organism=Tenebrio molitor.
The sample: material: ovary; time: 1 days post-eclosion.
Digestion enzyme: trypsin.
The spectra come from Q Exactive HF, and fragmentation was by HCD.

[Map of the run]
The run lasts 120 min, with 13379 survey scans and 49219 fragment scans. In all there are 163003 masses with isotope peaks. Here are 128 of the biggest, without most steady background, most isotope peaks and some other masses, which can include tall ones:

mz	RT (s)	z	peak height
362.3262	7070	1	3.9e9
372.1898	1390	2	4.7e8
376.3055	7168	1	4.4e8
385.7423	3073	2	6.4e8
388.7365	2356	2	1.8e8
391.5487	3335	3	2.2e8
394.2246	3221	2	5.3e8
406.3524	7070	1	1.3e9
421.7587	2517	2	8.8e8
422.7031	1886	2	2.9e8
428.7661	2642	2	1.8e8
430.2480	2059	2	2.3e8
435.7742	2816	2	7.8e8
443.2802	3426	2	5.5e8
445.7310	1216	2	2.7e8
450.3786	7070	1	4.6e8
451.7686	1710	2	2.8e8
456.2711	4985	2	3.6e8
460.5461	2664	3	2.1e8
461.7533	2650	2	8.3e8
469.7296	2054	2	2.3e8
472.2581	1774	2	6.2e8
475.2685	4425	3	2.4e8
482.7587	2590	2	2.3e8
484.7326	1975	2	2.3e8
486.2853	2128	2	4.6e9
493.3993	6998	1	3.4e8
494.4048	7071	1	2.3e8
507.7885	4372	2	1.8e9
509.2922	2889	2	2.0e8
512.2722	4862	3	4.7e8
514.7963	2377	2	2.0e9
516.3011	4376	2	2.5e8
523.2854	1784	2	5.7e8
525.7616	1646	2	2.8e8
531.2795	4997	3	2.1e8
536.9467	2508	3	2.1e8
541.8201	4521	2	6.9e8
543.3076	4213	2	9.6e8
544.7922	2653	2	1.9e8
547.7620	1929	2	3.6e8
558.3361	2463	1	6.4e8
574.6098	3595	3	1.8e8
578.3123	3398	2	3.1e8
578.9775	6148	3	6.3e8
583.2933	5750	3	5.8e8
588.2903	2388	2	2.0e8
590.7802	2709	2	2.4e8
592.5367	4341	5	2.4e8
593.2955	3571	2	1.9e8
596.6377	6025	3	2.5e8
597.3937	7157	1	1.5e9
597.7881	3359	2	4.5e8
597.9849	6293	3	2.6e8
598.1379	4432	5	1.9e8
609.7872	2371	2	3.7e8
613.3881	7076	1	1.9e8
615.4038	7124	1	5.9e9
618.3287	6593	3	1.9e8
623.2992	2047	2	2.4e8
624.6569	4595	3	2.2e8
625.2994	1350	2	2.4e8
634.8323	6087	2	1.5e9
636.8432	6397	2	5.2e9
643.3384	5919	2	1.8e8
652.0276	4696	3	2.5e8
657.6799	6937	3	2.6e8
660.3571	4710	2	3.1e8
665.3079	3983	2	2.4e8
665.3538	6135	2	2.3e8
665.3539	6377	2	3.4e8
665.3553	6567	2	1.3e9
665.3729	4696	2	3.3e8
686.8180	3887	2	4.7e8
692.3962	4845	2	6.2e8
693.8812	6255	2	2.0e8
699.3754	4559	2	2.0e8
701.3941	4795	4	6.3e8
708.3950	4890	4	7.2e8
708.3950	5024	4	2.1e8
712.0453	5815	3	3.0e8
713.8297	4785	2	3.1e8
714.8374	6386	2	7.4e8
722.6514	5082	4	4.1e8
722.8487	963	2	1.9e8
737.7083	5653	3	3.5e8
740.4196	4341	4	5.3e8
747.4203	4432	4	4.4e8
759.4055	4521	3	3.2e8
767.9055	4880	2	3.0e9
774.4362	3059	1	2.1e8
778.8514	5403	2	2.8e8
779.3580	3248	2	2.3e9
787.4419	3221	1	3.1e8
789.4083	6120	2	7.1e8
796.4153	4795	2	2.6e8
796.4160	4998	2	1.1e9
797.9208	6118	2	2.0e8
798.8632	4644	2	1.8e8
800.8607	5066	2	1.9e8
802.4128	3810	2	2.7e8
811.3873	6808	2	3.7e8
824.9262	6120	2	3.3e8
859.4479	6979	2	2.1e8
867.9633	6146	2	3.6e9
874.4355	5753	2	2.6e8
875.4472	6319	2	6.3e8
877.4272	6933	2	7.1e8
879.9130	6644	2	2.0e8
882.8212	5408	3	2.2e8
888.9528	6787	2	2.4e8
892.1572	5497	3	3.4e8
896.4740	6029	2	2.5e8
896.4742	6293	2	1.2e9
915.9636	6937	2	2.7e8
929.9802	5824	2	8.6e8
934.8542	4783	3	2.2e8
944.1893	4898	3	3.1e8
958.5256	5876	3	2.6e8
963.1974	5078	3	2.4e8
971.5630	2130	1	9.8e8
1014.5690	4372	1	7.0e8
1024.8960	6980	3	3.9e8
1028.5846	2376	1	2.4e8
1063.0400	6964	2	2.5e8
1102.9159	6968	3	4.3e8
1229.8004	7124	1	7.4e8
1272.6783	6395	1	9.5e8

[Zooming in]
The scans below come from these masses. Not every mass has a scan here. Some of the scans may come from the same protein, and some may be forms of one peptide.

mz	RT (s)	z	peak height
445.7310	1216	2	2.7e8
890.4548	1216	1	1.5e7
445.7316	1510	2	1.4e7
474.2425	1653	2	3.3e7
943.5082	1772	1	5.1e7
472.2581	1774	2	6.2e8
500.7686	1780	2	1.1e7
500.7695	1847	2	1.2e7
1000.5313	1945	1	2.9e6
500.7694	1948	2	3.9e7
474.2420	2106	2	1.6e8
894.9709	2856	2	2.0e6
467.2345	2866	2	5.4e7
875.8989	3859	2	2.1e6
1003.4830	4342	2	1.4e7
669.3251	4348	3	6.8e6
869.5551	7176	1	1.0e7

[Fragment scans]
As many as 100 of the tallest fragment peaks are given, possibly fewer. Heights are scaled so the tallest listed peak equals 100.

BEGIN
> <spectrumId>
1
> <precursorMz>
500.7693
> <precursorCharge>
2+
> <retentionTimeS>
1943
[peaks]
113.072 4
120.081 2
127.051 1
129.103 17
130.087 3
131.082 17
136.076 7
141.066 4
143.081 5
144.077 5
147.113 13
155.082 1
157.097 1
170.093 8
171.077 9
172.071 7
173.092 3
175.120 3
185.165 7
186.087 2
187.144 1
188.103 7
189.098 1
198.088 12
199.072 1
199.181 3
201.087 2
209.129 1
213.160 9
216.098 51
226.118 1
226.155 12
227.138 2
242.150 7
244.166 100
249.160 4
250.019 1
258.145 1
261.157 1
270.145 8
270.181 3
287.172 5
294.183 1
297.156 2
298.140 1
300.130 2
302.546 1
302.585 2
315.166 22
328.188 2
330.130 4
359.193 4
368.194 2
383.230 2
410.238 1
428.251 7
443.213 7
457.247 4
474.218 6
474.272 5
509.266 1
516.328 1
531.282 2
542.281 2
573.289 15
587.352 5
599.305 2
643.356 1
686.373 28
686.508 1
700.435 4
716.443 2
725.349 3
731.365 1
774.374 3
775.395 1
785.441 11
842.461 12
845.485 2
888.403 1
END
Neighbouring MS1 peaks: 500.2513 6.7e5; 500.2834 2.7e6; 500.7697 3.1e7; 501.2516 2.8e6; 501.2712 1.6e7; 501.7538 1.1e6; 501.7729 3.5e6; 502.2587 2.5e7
Peaks accounted for: 147.113 y1 +K, 244.166 y2 +P, 359.193 y3 +D, 474.218 y4 +D, 573.289 y5 +V, 686.373 y6 +L, 785.441 y7 +V, 842.461 y8 +G, 216.098 b2 +[+57.0215]-TG, 315.166 b3 +V, 428.251 b4 +L, 129.103 y1-H2O, 130.087 y1-NH3, 226.155 y2-H2O, 227.138 y2-NH3, 198.088 b2-H2O, 297.156 b3-H2O, 410.238 b4-H2O, 131.082 a1, 188.103 a2, 287.172 a3, 157.097 int(GV), 185.165 int(VL-CO), 213.160 int(VL), 270.181 int(GVL), 328.188 int(LVD), 330.130 int(VDD), 443.213 int(LVDD)
ID: [+57.0215]-TGVLVDDPK [good]

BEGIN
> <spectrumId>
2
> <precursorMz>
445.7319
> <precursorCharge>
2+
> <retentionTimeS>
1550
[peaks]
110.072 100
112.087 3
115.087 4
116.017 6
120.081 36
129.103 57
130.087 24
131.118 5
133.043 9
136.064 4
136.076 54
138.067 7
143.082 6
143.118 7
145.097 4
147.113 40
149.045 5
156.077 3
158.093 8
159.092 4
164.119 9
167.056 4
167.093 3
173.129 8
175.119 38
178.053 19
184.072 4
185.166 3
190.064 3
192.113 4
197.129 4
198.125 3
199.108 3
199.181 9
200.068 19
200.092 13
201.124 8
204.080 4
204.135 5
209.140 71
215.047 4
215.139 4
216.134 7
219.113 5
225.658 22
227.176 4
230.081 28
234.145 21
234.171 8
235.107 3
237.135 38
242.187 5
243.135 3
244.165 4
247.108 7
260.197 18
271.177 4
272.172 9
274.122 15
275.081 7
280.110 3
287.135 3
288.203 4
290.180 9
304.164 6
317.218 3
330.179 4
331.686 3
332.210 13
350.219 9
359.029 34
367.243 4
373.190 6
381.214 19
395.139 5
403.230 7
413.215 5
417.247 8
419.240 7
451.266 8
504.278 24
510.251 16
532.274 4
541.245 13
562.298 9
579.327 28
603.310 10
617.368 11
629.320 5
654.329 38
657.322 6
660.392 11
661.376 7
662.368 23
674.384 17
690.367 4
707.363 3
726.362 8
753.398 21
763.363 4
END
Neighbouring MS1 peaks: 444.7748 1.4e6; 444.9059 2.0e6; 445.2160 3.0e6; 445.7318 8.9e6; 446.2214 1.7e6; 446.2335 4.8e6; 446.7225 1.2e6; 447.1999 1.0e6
Peaks accounted for: 147.113 y1 +K, 234.145 y2 +S, 381.214 y3 +F, 541.245 y4 +C[+57.0215], 654.329 y5 +L, 753.398 y6 +V, 237.135 b2 +HV, 350.219 b3 +L, 510.251 b4 +C[+57.0215], 657.322 b5 +F, 129.103 y1-H2O, 130.087 y1-NH3, 216.134 y2-H2O, 332.210 b3-H2O, 209.140 a2, 629.320 a5, 373.190 int(VLC[+57.0215]), 395.139 int(C[+57.0215]FS), 110.072 Imm-H, 120.081 Imm-F, 133.043 Imm-C(cam)
ID: HVLC[+57.0215]FSK [firm]

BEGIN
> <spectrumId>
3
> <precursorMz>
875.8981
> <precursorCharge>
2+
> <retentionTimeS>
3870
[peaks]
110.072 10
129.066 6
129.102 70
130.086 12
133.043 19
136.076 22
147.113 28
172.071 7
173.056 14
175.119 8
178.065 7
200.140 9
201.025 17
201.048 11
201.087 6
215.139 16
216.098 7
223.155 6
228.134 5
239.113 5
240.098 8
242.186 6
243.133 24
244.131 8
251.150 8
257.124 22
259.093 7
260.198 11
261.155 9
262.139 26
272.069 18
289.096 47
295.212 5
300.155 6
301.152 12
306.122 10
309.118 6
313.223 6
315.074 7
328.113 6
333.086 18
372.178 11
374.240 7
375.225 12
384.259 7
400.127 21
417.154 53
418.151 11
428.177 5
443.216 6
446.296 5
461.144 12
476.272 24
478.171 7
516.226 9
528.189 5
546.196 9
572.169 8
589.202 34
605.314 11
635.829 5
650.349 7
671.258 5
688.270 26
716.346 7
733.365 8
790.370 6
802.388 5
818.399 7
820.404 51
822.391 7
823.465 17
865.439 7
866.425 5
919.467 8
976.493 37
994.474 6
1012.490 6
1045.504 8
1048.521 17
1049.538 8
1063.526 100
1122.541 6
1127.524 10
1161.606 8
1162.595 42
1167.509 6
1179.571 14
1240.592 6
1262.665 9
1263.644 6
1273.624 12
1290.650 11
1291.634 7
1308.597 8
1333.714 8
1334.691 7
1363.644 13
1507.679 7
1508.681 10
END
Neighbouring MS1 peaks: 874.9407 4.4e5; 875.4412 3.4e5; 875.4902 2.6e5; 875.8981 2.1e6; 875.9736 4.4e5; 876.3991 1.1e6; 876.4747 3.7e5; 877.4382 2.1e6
Peaks accounted for: 147.113 y1 +K, 262.139 y2 +D, 375.225 y3 +I, 476.272 y4 +T, 605.314 y5 +E, 733.365 y6 +Q, 820.404 y7 +S, 919.467 y8 +V, 976.493 y9 +G, 1063.526 y10 +S, 1162.595 y11 +V, 1290.650 y12 +Q, 173.056 b1 +[+43.0058]-E, 333.086 b2 +C[+57.0215], 461.144 b3 +Q, 589.202 b4 +Q, 688.270 b5 +V, 129.102 y1-H2O, 130.086 y1-NH3, 244.131 y2-H2O, 716.346 y6-NH3, 802.388 y7-H2O, 1273.624 y12-NH3, 315.074 b2-H2O, 417.154 int(C[+57.0215]QQ), 516.226 int(C[+57.0215]QQV), 133.043 Imm-C(cam)
ID: [+43.0058]-EC[+57.0215]QQVSGVSQETIDK [good]

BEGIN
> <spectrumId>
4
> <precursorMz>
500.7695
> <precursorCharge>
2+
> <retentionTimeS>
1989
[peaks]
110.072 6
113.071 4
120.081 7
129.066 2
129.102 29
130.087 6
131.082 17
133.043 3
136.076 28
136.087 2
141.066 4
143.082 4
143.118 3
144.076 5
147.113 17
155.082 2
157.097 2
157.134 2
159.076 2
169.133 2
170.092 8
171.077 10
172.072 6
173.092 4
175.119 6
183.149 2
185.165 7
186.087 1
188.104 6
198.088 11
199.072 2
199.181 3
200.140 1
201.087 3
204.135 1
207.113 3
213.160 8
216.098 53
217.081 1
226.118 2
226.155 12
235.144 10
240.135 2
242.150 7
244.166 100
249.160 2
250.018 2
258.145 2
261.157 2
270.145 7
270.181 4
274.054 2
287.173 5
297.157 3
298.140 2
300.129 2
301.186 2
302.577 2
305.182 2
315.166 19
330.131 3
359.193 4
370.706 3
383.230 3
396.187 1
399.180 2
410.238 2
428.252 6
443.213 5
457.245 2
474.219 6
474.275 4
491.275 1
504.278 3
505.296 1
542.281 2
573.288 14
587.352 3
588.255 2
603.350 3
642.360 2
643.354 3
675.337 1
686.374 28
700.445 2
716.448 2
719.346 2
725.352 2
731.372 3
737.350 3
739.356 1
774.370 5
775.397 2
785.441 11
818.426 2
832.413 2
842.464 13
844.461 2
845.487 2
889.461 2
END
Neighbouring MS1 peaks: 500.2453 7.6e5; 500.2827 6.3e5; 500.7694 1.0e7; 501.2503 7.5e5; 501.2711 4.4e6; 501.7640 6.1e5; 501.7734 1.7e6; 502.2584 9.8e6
The same precursor as scan 1. The peaks in common include that scan's y1, y2, y3, y4, y5, y6, y7 and y8.
Peaks accounted for: 147.113 y1 +K, 244.166 y2 +P, 359.193 y3 +D, 474.219 y4 +D, 573.288 y5 +V, 686.374 y6 +L, 785.441 y7 +V, 842.464 y8 +G, 159.076 b1 +[+57.0215]-T, 216.098 b2 +G, 315.166 b3 +V, 428.252 b4 +L, 129.102 y1-H2O, 130.087 y1-NH3, 226.155 y2-H2O, 198.088 b2-H2O, 297.157 b3-H2O, 410.238 b4-H2O, 739.356 b7-H2O, 131.082 a1, 188.104 a2, 287.173 a3, 157.097 int(GV), 185.165 int(VL-CO), 213.160 int(VL), 270.181 int(GVL), 330.131 int(VDD), 443.213 int(LVDD)
ID: [+57.0215]-TGVLVDDPK [good]

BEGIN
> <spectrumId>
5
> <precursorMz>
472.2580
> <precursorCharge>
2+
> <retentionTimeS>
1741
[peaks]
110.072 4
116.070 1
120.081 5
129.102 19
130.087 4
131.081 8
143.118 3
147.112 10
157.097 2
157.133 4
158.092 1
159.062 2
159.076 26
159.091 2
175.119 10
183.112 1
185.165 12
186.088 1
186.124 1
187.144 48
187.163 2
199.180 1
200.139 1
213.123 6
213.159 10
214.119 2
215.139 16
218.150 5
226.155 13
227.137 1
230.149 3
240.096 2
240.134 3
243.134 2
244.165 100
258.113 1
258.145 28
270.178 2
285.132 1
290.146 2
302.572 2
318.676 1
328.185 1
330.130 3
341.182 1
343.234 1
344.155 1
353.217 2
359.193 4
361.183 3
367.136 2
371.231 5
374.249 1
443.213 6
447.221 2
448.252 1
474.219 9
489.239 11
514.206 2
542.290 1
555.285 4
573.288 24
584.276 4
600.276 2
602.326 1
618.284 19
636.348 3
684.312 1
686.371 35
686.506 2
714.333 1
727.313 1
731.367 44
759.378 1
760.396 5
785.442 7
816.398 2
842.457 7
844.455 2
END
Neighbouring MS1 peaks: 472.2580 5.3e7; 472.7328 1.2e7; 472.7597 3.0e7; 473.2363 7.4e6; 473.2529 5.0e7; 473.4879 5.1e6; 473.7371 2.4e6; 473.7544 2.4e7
Against scan 1, this peptide measures about 57.02 Da lighter. The peaks in common include scan 1's y1, y2, y3, y4, y5, y6, y7 and y8. Shifted by that mass: scan 1's b2 to 159.076, b3 to 258.145, b4 to 371.231.
Peaks accounted for: 147.112 y1 +K, 244.165 y2 +P, 359.193 y3 +D, 474.219 y4 +D, 573.288 y5 +V, 686.371 y6 +L, 785.442 y7 +V, 842.457 y8 +G, 159.076 b2 +TG, 258.145 b3 +V, 371.231 b4 +L, 129.102 y1-H2O, 130.087 y1-NH3, 226.155 y2-H2O, 227.137 y2-NH3, 341.182 y3-H2O, 240.134 b3-H2O, 353.217 b4-H2O, 131.081 a2, 230.149 a3, 343.234 a4, 157.097 int(GV), 185.165 int(VL-CO), 213.159 int(VL), 328.185 int(LVD), 330.130 int(VDD), 443.213 int(LVDD)
ID: TGVLVDDPK [firm]

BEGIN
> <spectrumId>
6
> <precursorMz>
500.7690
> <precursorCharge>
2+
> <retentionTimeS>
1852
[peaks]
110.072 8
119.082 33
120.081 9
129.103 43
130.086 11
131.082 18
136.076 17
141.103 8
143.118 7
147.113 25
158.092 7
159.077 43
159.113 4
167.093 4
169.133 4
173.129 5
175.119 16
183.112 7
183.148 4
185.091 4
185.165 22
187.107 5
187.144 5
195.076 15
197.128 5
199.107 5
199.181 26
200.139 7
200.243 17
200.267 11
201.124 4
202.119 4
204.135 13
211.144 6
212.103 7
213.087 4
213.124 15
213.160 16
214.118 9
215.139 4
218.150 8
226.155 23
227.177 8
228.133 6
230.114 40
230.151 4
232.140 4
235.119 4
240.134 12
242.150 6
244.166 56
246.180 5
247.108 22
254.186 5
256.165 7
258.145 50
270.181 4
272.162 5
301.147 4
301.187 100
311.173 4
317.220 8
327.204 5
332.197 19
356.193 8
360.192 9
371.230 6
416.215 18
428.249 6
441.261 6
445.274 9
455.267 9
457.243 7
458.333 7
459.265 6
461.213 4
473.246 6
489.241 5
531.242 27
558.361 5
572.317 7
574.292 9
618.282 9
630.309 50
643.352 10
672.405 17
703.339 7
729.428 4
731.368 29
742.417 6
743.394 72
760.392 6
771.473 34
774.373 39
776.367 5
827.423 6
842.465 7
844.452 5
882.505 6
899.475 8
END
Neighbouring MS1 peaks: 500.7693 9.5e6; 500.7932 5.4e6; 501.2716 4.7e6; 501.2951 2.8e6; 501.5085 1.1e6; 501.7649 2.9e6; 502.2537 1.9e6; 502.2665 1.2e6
Against scan 5, the neutral mass is about 57.02 Da heavier. The peaks in common include scan 5's b2, b3, b4, y1 and y2. Moved by the same mass: scan 5's y3 to 416.215, y4 to 531.242, y5 to 630.309, y6 to 743.394, y7 to 842.465.
Peaks accounted for: 147.113 y1 +K, 244.166 y2 +P, 416.215 y3 +D[+57.0215], 531.242 y4 +D, 630.309 y5 +V, 743.394 y6 +L, 842.465 y7 +V, 159.077 b2 +TG, 258.145 b3 +V, 371.230 b4 +L, 129.103 y1-H2O, 130.086 y1-NH3, 226.155 y2-H2O, 240.134 b3-H2O, 131.082 a2, 230.151 a3, 270.181 int(GVL)
ID: TGVLVDD[+57.0215]PK [fair]

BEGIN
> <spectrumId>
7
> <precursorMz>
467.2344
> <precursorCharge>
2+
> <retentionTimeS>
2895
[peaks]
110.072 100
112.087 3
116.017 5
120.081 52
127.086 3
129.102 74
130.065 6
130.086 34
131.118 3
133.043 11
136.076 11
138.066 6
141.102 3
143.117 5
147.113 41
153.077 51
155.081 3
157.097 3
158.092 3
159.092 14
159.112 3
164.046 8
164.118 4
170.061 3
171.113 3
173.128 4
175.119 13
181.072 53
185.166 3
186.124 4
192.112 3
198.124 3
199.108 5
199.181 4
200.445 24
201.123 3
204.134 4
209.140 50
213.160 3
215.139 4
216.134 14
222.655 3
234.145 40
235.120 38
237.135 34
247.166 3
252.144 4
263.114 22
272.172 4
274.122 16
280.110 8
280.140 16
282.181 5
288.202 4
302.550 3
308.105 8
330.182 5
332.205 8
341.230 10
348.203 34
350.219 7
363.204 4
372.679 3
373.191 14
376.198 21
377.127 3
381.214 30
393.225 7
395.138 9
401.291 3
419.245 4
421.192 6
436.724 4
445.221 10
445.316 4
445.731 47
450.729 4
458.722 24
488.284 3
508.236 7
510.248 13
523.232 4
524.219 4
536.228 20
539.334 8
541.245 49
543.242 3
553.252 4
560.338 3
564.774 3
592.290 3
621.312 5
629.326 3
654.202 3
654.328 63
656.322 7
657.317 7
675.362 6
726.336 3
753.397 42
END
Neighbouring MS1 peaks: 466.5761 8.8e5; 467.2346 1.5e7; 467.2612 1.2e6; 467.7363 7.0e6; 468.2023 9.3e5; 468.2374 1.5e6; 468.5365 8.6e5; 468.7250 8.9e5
Relative to scan 2, this peptide measures about 43.00 Da heavier. Recurring here: scan 2's y1, y2, y3, y4, y5 and y6. Moved by the same mass: that scan's b2 to 280.140, b3 to 393.225, b4 to 553.252.
Peaks accounted for: 147.113 y1 +K, 234.145 y2 +S, 381.214 y3 +F, 541.245 y4 +C[+57.0215], 654.328 y5 +L, 753.397 y6 +V, 181.072 b1 +[+43.0058]-H, 280.140 b2 +V, 393.225 b3 +L, 553.252 b4 +C[+57.0215], 129.102 y1-H2O, 130.086 y1-NH3, 216.134 y2-H2O, 363.204 y3-H2O, 523.232 y4-H2O, 524.219 y4-NH3, 153.077 a1, 252.144 a2, 458.722 prec-NH3 2+, 185.166 int(VL-CO), 213.160 int(VL), 274.122 int(LC[+57.0215]), 280.110 int(C[+57.0215]F-CO), 308.105 int(C[+57.0215]F), 373.191 int(VLC[+57.0215]), 377.127 int(C[+57.0215]FS-H2O), 395.138 int(C[+57.0215]FS), 421.192 int(LC[+57.0215]F), 110.072 Imm-H, 120.081 Imm-F, 133.043 Imm-C(cam)
ID: [+43.0058]-HVLC[+57.0215]FSK [good]

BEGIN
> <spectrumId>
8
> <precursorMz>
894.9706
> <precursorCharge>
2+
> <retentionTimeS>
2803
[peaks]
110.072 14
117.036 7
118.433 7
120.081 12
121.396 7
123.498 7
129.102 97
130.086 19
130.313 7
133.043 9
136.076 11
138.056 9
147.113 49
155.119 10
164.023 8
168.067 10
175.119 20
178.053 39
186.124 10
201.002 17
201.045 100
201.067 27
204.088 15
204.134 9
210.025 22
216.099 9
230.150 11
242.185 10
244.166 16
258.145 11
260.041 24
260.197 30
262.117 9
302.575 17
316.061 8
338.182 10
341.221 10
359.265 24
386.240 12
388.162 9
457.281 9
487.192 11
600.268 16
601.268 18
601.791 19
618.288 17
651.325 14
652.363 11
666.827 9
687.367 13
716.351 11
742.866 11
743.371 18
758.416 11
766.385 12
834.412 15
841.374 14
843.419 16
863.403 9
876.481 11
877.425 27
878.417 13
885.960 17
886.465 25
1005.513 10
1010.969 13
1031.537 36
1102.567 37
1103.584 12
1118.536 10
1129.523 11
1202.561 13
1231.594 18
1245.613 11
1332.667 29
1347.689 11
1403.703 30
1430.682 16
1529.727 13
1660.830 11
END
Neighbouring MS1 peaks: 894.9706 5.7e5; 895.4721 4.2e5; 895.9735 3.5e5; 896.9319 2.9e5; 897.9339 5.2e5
Peaks accounted for: 147.113 y1 +K, 260.197 y2 +L, 359.265 y3 +V, 1031.537 y9, 1102.567 y10 +A, 1231.594 y11 +E, 1332.667 y12 +T, 666.827 y12 2+, 1403.703 y13 +A, 1660.830 y16 +TGV, 230.150 b2 +KT, 386.240 b4 +GV, 457.281 b5 +A, 687.367 b7 +TE, 758.416 b8 +A, 1202.561 b12, 601.791 b12 2+, 651.325 b13 2+ +V, 1430.682 b14 +E, 1529.727 b15 +V, 129.102 y1-H2O, 130.086 y1-NH3, 242.185 y2-H2O, 743.371 y14-NH3 2+, 885.960 prec-H2O 2+, 886.465 prec-NH3 2+, 258.145 int(TGV)
ID: KTGVATEAGD[+57.0215]TNVEVLK [fair]

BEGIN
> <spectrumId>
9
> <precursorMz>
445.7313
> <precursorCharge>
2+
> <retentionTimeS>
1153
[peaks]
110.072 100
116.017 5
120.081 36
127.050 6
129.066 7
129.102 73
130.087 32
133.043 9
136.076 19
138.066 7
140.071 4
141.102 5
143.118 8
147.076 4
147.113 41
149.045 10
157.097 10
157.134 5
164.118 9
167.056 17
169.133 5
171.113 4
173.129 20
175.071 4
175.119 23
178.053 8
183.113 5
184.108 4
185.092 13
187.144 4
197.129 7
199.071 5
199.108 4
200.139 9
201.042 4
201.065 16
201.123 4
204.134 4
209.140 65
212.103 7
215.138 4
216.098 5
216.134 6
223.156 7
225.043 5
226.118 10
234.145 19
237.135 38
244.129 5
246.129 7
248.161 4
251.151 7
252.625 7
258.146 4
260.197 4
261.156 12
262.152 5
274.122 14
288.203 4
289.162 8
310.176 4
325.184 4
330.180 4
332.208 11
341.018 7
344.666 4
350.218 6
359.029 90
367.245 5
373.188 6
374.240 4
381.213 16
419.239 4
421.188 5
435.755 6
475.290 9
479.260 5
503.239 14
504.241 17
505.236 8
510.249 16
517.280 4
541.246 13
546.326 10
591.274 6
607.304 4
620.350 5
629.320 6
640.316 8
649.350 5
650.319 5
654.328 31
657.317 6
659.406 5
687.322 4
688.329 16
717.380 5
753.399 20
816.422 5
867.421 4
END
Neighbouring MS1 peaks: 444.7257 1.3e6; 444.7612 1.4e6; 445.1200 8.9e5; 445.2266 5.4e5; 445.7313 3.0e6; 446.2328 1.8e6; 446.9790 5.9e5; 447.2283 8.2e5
The same precursor as scan 2, but 7 min earlier. Recurring here: scan 2's b4, b5, y1, y2, y3, y4, y5 and y6.
Peaks accounted for: 147.113 y1 +K, 234.145 y2 +S, 381.213 y3 +F, 541.246 y4 +C[+57.0215], 654.328 y5 +L, 753.399 y6 +V, 237.135 b2 +HV, 350.218 b3 +L, 510.249 b4 +C[+57.0215], 657.317 b5 +F, 129.102 y1-H2O, 130.087 y1-NH3, 216.134 y2-H2O, 332.208 b3-H2O, 209.140 a2, 629.320 a5, 373.188 int(VLC[+57.0215]), 421.188 int(LC[+57.0215]F), 110.072 Imm-H, 120.081 Imm-F, 133.043 Imm-C(cam)
ID: HVLC[+57.0215]FSK [firm]

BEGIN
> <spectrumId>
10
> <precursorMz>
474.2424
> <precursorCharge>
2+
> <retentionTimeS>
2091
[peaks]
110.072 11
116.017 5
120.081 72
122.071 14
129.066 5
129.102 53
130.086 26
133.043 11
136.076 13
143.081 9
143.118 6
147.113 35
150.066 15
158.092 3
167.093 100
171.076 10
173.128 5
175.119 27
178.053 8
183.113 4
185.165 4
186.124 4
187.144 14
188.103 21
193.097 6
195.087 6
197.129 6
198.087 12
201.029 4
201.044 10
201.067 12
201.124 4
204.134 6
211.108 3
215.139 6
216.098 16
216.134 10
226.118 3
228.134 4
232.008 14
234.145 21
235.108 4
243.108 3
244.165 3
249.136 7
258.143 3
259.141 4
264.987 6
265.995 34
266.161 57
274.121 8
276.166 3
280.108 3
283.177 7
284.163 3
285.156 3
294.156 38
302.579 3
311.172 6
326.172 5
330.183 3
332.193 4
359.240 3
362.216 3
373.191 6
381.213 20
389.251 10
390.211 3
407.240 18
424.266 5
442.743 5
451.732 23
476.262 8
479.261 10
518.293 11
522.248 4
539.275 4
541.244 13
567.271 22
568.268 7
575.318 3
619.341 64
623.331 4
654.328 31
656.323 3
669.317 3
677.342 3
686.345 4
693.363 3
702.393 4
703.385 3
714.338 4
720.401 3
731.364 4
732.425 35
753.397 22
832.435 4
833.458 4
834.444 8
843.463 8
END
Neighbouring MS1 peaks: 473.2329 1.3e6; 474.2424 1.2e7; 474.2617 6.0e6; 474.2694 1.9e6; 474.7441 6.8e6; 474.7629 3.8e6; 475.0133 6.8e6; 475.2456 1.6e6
Compared with scan 2, the neutral mass is about 57.02 Da heavier. Shared peaks include scan 2's y1, y2, y3, y4, y5 and y6. Shifted by that mass: scan 2's b2 to 294.156, b3 to 407.240, b4 to 567.271, b5 to 714.338.
Peaks accounted for: 147.113 y1 +K, 234.145 y2 +S, 381.213 y3 +F, 541.244 y4 +C[+57.0215], 654.328 y5 +L, 753.397 y6 +V, 195.087 b1 +[+57.0215]-H, 294.156 b2 +V, 407.240 b3 +L, 567.271 b4 +C[+57.0215], 714.338 b5 +F, 129.102 y1-H2O, 130.086 y1-NH3, 216.134 y2-H2O, 167.093 a1, 266.161 a2, 539.275 a4, 686.345 a5, 235.108 int(FS), 274.121 int(LC[+57.0215]), 373.191 int(VLC[+57.0215]), 110.072 Imm-H, 120.081 Imm-F, 133.043 Imm-C(cam)
ID: [+57.0215]-HVLC[+57.0215]FSK [fair]; else H[+57.0215]VLC[+57.0215]FSK [speculative]
Too few site-determining ions to place the modification firmly.

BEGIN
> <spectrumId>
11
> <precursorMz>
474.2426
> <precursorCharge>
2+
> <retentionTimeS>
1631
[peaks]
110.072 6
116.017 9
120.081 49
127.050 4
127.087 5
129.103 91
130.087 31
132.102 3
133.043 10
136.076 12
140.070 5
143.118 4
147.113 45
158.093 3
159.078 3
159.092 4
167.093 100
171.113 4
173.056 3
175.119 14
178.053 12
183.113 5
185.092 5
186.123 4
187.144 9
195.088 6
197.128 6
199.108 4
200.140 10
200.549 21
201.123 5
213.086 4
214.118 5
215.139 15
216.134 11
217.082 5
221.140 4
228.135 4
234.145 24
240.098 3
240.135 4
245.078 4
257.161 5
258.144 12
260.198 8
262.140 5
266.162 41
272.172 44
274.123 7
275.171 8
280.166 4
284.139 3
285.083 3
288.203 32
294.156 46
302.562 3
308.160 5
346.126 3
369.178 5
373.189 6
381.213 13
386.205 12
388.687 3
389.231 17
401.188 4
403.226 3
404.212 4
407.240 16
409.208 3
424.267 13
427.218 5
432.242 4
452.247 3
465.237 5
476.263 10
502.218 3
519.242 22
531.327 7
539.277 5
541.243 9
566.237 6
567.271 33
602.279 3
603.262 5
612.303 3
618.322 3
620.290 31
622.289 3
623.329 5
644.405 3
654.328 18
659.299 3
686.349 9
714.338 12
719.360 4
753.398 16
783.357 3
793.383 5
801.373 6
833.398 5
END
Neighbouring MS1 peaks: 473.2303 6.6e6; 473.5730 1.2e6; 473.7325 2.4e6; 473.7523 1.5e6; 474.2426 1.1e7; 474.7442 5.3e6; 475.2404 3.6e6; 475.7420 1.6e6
Against scan 2, this peptide measures about 57.02 Da heavier. Shared peaks include that scan's y1, y2, y3, y4, y5 and y6. Shifted by that mass: scan 2's b2 to 294.156, b3 to 407.240, b4 to 567.271, b5 to 714.338.
Peaks accounted for: 147.113 y1 +K, 234.145 y2 +S, 381.213 y3 +F, 541.243 y4 +C[+57.0215], 654.328 y5 +L, 753.398 y6 +V, 294.156 b2 +H[+57.0215]V, 407.240 b3 +L, 567.271 b4 +C[+57.0215], 284.139 b4 2+, 714.338 b5 +F, 801.373 b6 +S, 401.188 b6 2+, 129.103 y1-H2O, 130.087 y1-NH3, 216.134 y2-H2O, 389.231 b3-H2O, 783.357 b6-H2O, 167.093 a1, 266.162 a2, 539.277 a4, 686.349 a5, 465.237 prec-H2O 2+, 274.123 int(LC[+57.0215]), 373.189 int(VLC[+57.0215]), 110.072 Imm-H, 120.081 Imm-F, 133.043 Imm-C(cam)
ID: H[+57.0215]VLC[+57.0215]FSK [tentative]; else [+57.0215]-HVLC[+57.0215]FSK [speculative]
Too few site-determining ions to place the modification firmly.

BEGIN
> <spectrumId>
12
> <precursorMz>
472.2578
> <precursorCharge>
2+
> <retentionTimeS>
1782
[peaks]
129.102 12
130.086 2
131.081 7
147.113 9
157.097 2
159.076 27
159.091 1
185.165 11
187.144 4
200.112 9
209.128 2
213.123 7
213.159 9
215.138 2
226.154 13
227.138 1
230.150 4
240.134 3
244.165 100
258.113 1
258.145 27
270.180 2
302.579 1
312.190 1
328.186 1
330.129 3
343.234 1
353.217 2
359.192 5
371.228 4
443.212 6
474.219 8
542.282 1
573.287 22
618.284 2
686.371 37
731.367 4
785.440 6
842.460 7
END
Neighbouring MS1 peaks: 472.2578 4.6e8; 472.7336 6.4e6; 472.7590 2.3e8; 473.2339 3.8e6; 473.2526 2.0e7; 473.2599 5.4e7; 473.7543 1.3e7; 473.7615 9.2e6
Same precursor as scan 5. Shared peaks include that scan's y1, y2, y3, y4, y5, y6, y7 and y8.
Peaks accounted for: 147.113 y1 +K, 244.165 y2 +P, 359.192 y3 +D, 474.219 y4 +D, 573.287 y5 +V, 686.371 y6 +L, 785.440 y7 +V, 842.460 y8 +G, 159.076 b2 +TG, 258.145 b3 +V, 371.228 b4 +L, 129.102 y1-H2O, 130.086 y1-NH3, 226.154 y2-H2O, 227.138 y2-NH3, 240.134 b3-H2O, 353.217 b4-H2O, 131.081 a2, 230.150 a3, 343.234 a4, 157.097 int(GV), 185.165 int(VL-CO), 213.159 int(VL), 270.180 int(GVL), 328.186 int(LVD), 330.129 int(VDD), 443.212 int(LVDD)
ID: TGVLVDDPK [firm]

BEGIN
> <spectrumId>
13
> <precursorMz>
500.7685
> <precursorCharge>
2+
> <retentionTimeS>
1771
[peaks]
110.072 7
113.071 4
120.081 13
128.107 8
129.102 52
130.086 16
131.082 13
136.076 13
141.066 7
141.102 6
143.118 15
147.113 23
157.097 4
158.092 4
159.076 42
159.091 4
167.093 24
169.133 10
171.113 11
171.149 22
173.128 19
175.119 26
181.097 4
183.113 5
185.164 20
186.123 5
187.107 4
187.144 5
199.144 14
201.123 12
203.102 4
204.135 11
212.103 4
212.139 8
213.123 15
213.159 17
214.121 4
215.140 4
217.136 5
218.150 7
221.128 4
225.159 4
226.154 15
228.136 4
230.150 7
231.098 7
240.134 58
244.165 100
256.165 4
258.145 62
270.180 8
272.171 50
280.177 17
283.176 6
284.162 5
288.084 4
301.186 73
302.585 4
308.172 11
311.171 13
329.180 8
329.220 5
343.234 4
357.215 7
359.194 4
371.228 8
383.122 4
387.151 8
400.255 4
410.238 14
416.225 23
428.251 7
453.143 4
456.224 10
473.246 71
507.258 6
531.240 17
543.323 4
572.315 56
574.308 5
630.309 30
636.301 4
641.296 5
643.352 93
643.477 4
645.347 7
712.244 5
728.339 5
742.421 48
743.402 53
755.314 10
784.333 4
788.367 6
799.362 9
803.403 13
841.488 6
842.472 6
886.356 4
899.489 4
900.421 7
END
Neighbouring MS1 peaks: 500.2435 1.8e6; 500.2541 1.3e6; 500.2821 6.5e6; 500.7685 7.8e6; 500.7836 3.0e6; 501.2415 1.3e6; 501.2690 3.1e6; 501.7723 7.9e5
Same precursor as scan 1, but 3 min earlier. A modification may sit on another residue here, which would move the fragments between the two sites. The peaks in common include that scan's y1, y2 and y3.
Peaks accounted for: 147.113 y1 +K, 244.165 y2 +P, 359.194 y3 +D, 531.240 y4 +D[+57.0215], 630.309 y5 +V, 899.489 y8 +GVL, 159.076 b2 +TG, 258.145 b3 +V, 371.228 b4 +L, 129.102 y1-H2O, 130.086 y1-NH3, 226.154 y2-H2O, 141.066 b2-H2O, 240.134 b3-H2O, 131.082 a2, 230.150 a3, 343.234 a4, 270.180 int(GVL), 387.151 int(VD[+57.0215]D)
ID: TGVLVD[+57.0215]DPK [fair]; else TGVLVDD[+57.0215]PK [speculative]
Too few site-determining ions to place the modification firmly.

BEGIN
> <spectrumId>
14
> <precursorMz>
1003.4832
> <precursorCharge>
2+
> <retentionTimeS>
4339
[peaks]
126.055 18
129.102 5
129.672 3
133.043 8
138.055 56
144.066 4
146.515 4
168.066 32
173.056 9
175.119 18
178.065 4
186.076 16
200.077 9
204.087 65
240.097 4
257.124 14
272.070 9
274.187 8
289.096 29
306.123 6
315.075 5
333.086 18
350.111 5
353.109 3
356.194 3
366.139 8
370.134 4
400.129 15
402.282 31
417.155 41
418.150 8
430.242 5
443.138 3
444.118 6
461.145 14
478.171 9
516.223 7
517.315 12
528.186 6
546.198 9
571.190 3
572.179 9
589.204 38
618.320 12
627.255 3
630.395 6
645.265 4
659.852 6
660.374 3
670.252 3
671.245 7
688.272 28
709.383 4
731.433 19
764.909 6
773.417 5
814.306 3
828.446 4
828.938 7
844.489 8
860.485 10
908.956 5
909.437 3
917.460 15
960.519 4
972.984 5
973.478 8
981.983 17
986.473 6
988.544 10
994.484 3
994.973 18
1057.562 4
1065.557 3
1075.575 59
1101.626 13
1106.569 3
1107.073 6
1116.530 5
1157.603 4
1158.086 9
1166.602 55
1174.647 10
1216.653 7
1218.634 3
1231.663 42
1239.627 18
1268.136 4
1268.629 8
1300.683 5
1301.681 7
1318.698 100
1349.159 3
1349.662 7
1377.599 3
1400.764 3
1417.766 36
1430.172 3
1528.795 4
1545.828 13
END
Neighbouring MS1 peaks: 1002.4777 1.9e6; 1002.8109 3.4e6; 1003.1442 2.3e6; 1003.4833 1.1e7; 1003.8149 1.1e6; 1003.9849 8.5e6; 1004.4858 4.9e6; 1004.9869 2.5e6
Relative to scan 3, this peptide measures about 255.17 Da heavier. Shared peaks include scan 3's b1, b2, b3, b4 and b5. Moved by the same mass: scan 3's y1 to 402.282 (y3 here), y2 to 517.315 (y4 here), y3 to 630.395 (y5 here), y5 to 860.485 (y7 here), y6 to 988.544 (y8 here).
Peaks accounted for: 175.119 y1 +R, 274.187 y2 +V, 402.282 y3 +K, 517.315 y4 +D, 630.395 y5 +I, 860.485 y7 +ET, 988.544 y8 +Q, 1075.575 y9 +S, 1174.647 y10 +V, 1231.663 y11 +G, 1318.698 y12 +S, 659.852 y12 2+, 1417.766 y13 +V, 709.383 y13 2+, 1545.828 y14 +Q, 773.417 y14 2+, 917.460 y16 2+ +C[+57.0215]Q, 173.056 b1 +[+43.0058]-E, 333.086 b2 +C[+57.0215], 461.145 b3 +Q, 589.204 b4 +Q, 688.272 b5 +V, 1057.562 y9-H2O, 1300.683 y12-H2O, 1301.681 y12-NH3, 1528.795 y14-NH3, 764.909 y14-NH3 2+, 828.446 y15-H2O 2+, 828.938 y15-NH3 2+, 315.075 b2-H2O, 443.138 b3-H2O, 444.118 b3-NH3, 571.190 b4-H2O, 572.179 b4-NH3, 671.245 b5-NH3, 994.484 prec-H2O 2+, 994.973 prec-NH3 2+, 257.124 int(QQ), 289.096 int(C[+57.0215]Q), 356.194 int(QQV), 417.155 int(C[+57.0215]QQ), 516.223 int(C[+57.0215]QQV), 133.043 Imm-C(cam)
ID: [+43.0058]-EC[+57.0215]QQVSGVSQETIDKVR [good]

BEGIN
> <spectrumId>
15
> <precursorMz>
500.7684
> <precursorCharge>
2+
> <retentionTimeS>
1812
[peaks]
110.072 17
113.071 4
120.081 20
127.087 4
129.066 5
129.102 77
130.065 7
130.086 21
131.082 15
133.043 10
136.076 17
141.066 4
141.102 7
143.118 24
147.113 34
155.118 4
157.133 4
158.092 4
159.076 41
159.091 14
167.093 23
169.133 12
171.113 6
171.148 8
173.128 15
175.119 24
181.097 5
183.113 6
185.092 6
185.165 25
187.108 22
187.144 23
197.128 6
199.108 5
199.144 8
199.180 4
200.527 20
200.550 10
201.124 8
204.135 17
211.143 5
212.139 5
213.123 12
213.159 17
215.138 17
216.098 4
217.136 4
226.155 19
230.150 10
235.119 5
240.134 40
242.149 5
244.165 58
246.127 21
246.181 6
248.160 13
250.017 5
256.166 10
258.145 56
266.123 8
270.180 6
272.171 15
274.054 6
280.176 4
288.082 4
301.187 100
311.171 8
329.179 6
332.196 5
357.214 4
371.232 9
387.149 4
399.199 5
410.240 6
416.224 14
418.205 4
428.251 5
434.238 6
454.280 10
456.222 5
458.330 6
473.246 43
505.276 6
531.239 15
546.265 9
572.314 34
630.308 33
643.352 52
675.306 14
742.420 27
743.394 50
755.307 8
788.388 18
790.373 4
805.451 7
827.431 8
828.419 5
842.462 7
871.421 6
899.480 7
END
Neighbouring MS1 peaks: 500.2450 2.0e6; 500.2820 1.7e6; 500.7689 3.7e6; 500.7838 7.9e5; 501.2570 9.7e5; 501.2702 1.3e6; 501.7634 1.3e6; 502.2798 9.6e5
Peaks accounted for: 147.113 y1 +K, 244.165 y2 +P, 531.239 y4 +DD[+57.0215], 266.123 y4 2+, 630.308 y5 +V, 743.394 y6 +L, 842.462 y7 +V, 899.480 y8 +G, 159.076 b2 +TG, 258.145 b3 +V, 371.232 b4 +L, 129.102 y1-H2O, 130.086 y1-NH3, 226.155 y2-H2O, 141.066 b2-H2O, 240.134 b3-H2O, 131.082 a2, 230.150 a3, 270.180 int(GVL), 387.149 int(VDD[+57.0215])
ID: TGVLVDD[+57.0215]PK [tentative]; else TGVLVD[+57.0215]DPK [speculative]
Too few site-determining ions to place the modification firmly.

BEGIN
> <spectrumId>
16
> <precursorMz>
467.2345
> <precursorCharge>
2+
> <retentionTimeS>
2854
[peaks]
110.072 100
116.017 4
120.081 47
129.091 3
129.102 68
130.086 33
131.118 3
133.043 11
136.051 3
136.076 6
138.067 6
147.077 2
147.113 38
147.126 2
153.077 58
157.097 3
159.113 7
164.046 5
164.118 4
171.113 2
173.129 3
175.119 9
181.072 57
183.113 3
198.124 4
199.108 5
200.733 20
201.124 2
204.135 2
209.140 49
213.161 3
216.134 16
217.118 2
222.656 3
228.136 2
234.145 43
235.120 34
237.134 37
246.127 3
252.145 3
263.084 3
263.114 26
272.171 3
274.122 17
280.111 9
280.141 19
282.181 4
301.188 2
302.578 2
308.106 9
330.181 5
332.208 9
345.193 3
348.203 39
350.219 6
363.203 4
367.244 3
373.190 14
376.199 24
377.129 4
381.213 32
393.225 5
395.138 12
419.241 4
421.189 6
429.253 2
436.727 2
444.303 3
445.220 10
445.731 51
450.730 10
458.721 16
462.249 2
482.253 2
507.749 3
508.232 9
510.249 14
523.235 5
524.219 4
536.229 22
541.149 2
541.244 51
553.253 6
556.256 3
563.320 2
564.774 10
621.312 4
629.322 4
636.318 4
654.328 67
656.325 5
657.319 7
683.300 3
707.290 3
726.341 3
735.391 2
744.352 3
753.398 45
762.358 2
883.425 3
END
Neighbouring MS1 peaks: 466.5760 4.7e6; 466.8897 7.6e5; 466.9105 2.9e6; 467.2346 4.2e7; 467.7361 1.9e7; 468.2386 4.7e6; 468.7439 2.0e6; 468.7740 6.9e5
Same precursor as scan 7. Recurring here: scan 7's b3, b4, y1, y2, y3, y4, y5 and y6.
Peaks accounted for: 147.113 y1 +K, 234.145 y2 +S, 381.213 y3 +F, 541.244 y4 +C[+57.0215], 654.328 y5 +L, 753.398 y6 +V, 181.072 b1 +[+43.0058]-H, 280.141 b2 +V, 393.225 b3 +L, 553.253 b4 +C[+57.0215], 129.102 y1-H2O, 130.086 y1-NH3, 216.134 y2-H2O, 217.118 y2-NH3, 363.203 y3-H2O, 523.235 y4-H2O, 524.219 y4-NH3, 636.318 y5-H2O, 735.391 y6-H2O, 153.077 a1, 252.145 a2, 458.721 prec-NH3 2+, 213.161 int(VL), 246.127 int(LC[+57.0215]-CO), 274.122 int(LC[+57.0215]), 280.111 int(C[+57.0215]F-CO), 308.106 int(C[+57.0215]F), 373.190 int(VLC[+57.0215]), 377.129 int(C[+57.0215]FS-H2O), 395.138 int(C[+57.0215]FS), 421.189 int(LC[+57.0215]F), 110.072 Imm-H, 120.081 Imm-F, 133.043 Imm-C(cam)
ID: [+43.0058]-HVLC[+57.0215]FSK [good]

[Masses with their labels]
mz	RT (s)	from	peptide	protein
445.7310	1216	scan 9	HVLC[+57.0215]FSK	Uncharacterized protein (A0A8J6HU37)
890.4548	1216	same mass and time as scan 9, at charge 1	HVLC[+57.0215]FSK	Uncharacterized protein (A0A8J6HU37)
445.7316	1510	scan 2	HVLC[+57.0215]FSK	Uncharacterized protein (A0A8J6HU37)
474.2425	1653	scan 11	H[+57.0215]VLC[+57.0215]FSK (site uncertain)	Uncharacterized protein (A0A8J6HU37)
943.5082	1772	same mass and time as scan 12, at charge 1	TGVLVDDPK	Uncharacterized protein (A0A8J6HU37)
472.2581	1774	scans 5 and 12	TGVLVDDPK	Uncharacterized protein (A0A8J6HU37)
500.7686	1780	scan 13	TGVLVD[+57.0215]DPK (uncertain)	Uncharacterized protein (A0A8J6HU37), if the peptide is right
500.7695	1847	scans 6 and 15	TGVLVDD[+57.0215]PK (uncertain)	Uncharacterized protein (A0A8J6HU37), if the peptide is right
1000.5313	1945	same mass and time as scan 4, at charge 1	[+57.0215]-TGVLVDDPK	Uncharacterized protein (A0A8J6HU37)
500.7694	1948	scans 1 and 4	[+57.0215]-TGVLVDDPK	Uncharacterized protein (A0A8J6HU37)
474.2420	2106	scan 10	[+57.0215]-HVLC[+57.0215]FSK (site uncertain)	Uncharacterized protein (A0A8J6HU37)
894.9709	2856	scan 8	KTGVATEAGD[+57.0215]TNVEVLK (uncertain)	Uncharacterized protein (A0A8J6HU37), if the peptide is right
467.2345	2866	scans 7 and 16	[+43.0058]-HVLC[+57.0215]FSK	Uncharacterized protein (A0A8J6HU37)
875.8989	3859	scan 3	[+43.0058]-EC[+57.0215]QQVSGVSQETIDK	Uncharacterized protein (A0A8J6HU37)
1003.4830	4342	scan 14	[+43.0058]-EC[+57.0215]QQVSGVSQETIDKVR	Uncharacterized protein (A0A8J6HU37)
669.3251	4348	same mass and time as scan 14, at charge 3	[+43.0058]-EC[+57.0215]QQVSGVSQETIDKVR	Uncharacterized protein (A0A8J6HU37)
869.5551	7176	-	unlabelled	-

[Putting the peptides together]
- Scans 1, 2, 3, 4, 5, 7, 9, 10, 11, 12, 14 and 16: 4 peptides of Uncharacterized protein (GEV33_002021, A0A8J6HU37). These scans cover residues 33-58 and 62-68 of its 405 residues. Scans 6, 8, 13 and 15 may belong here too.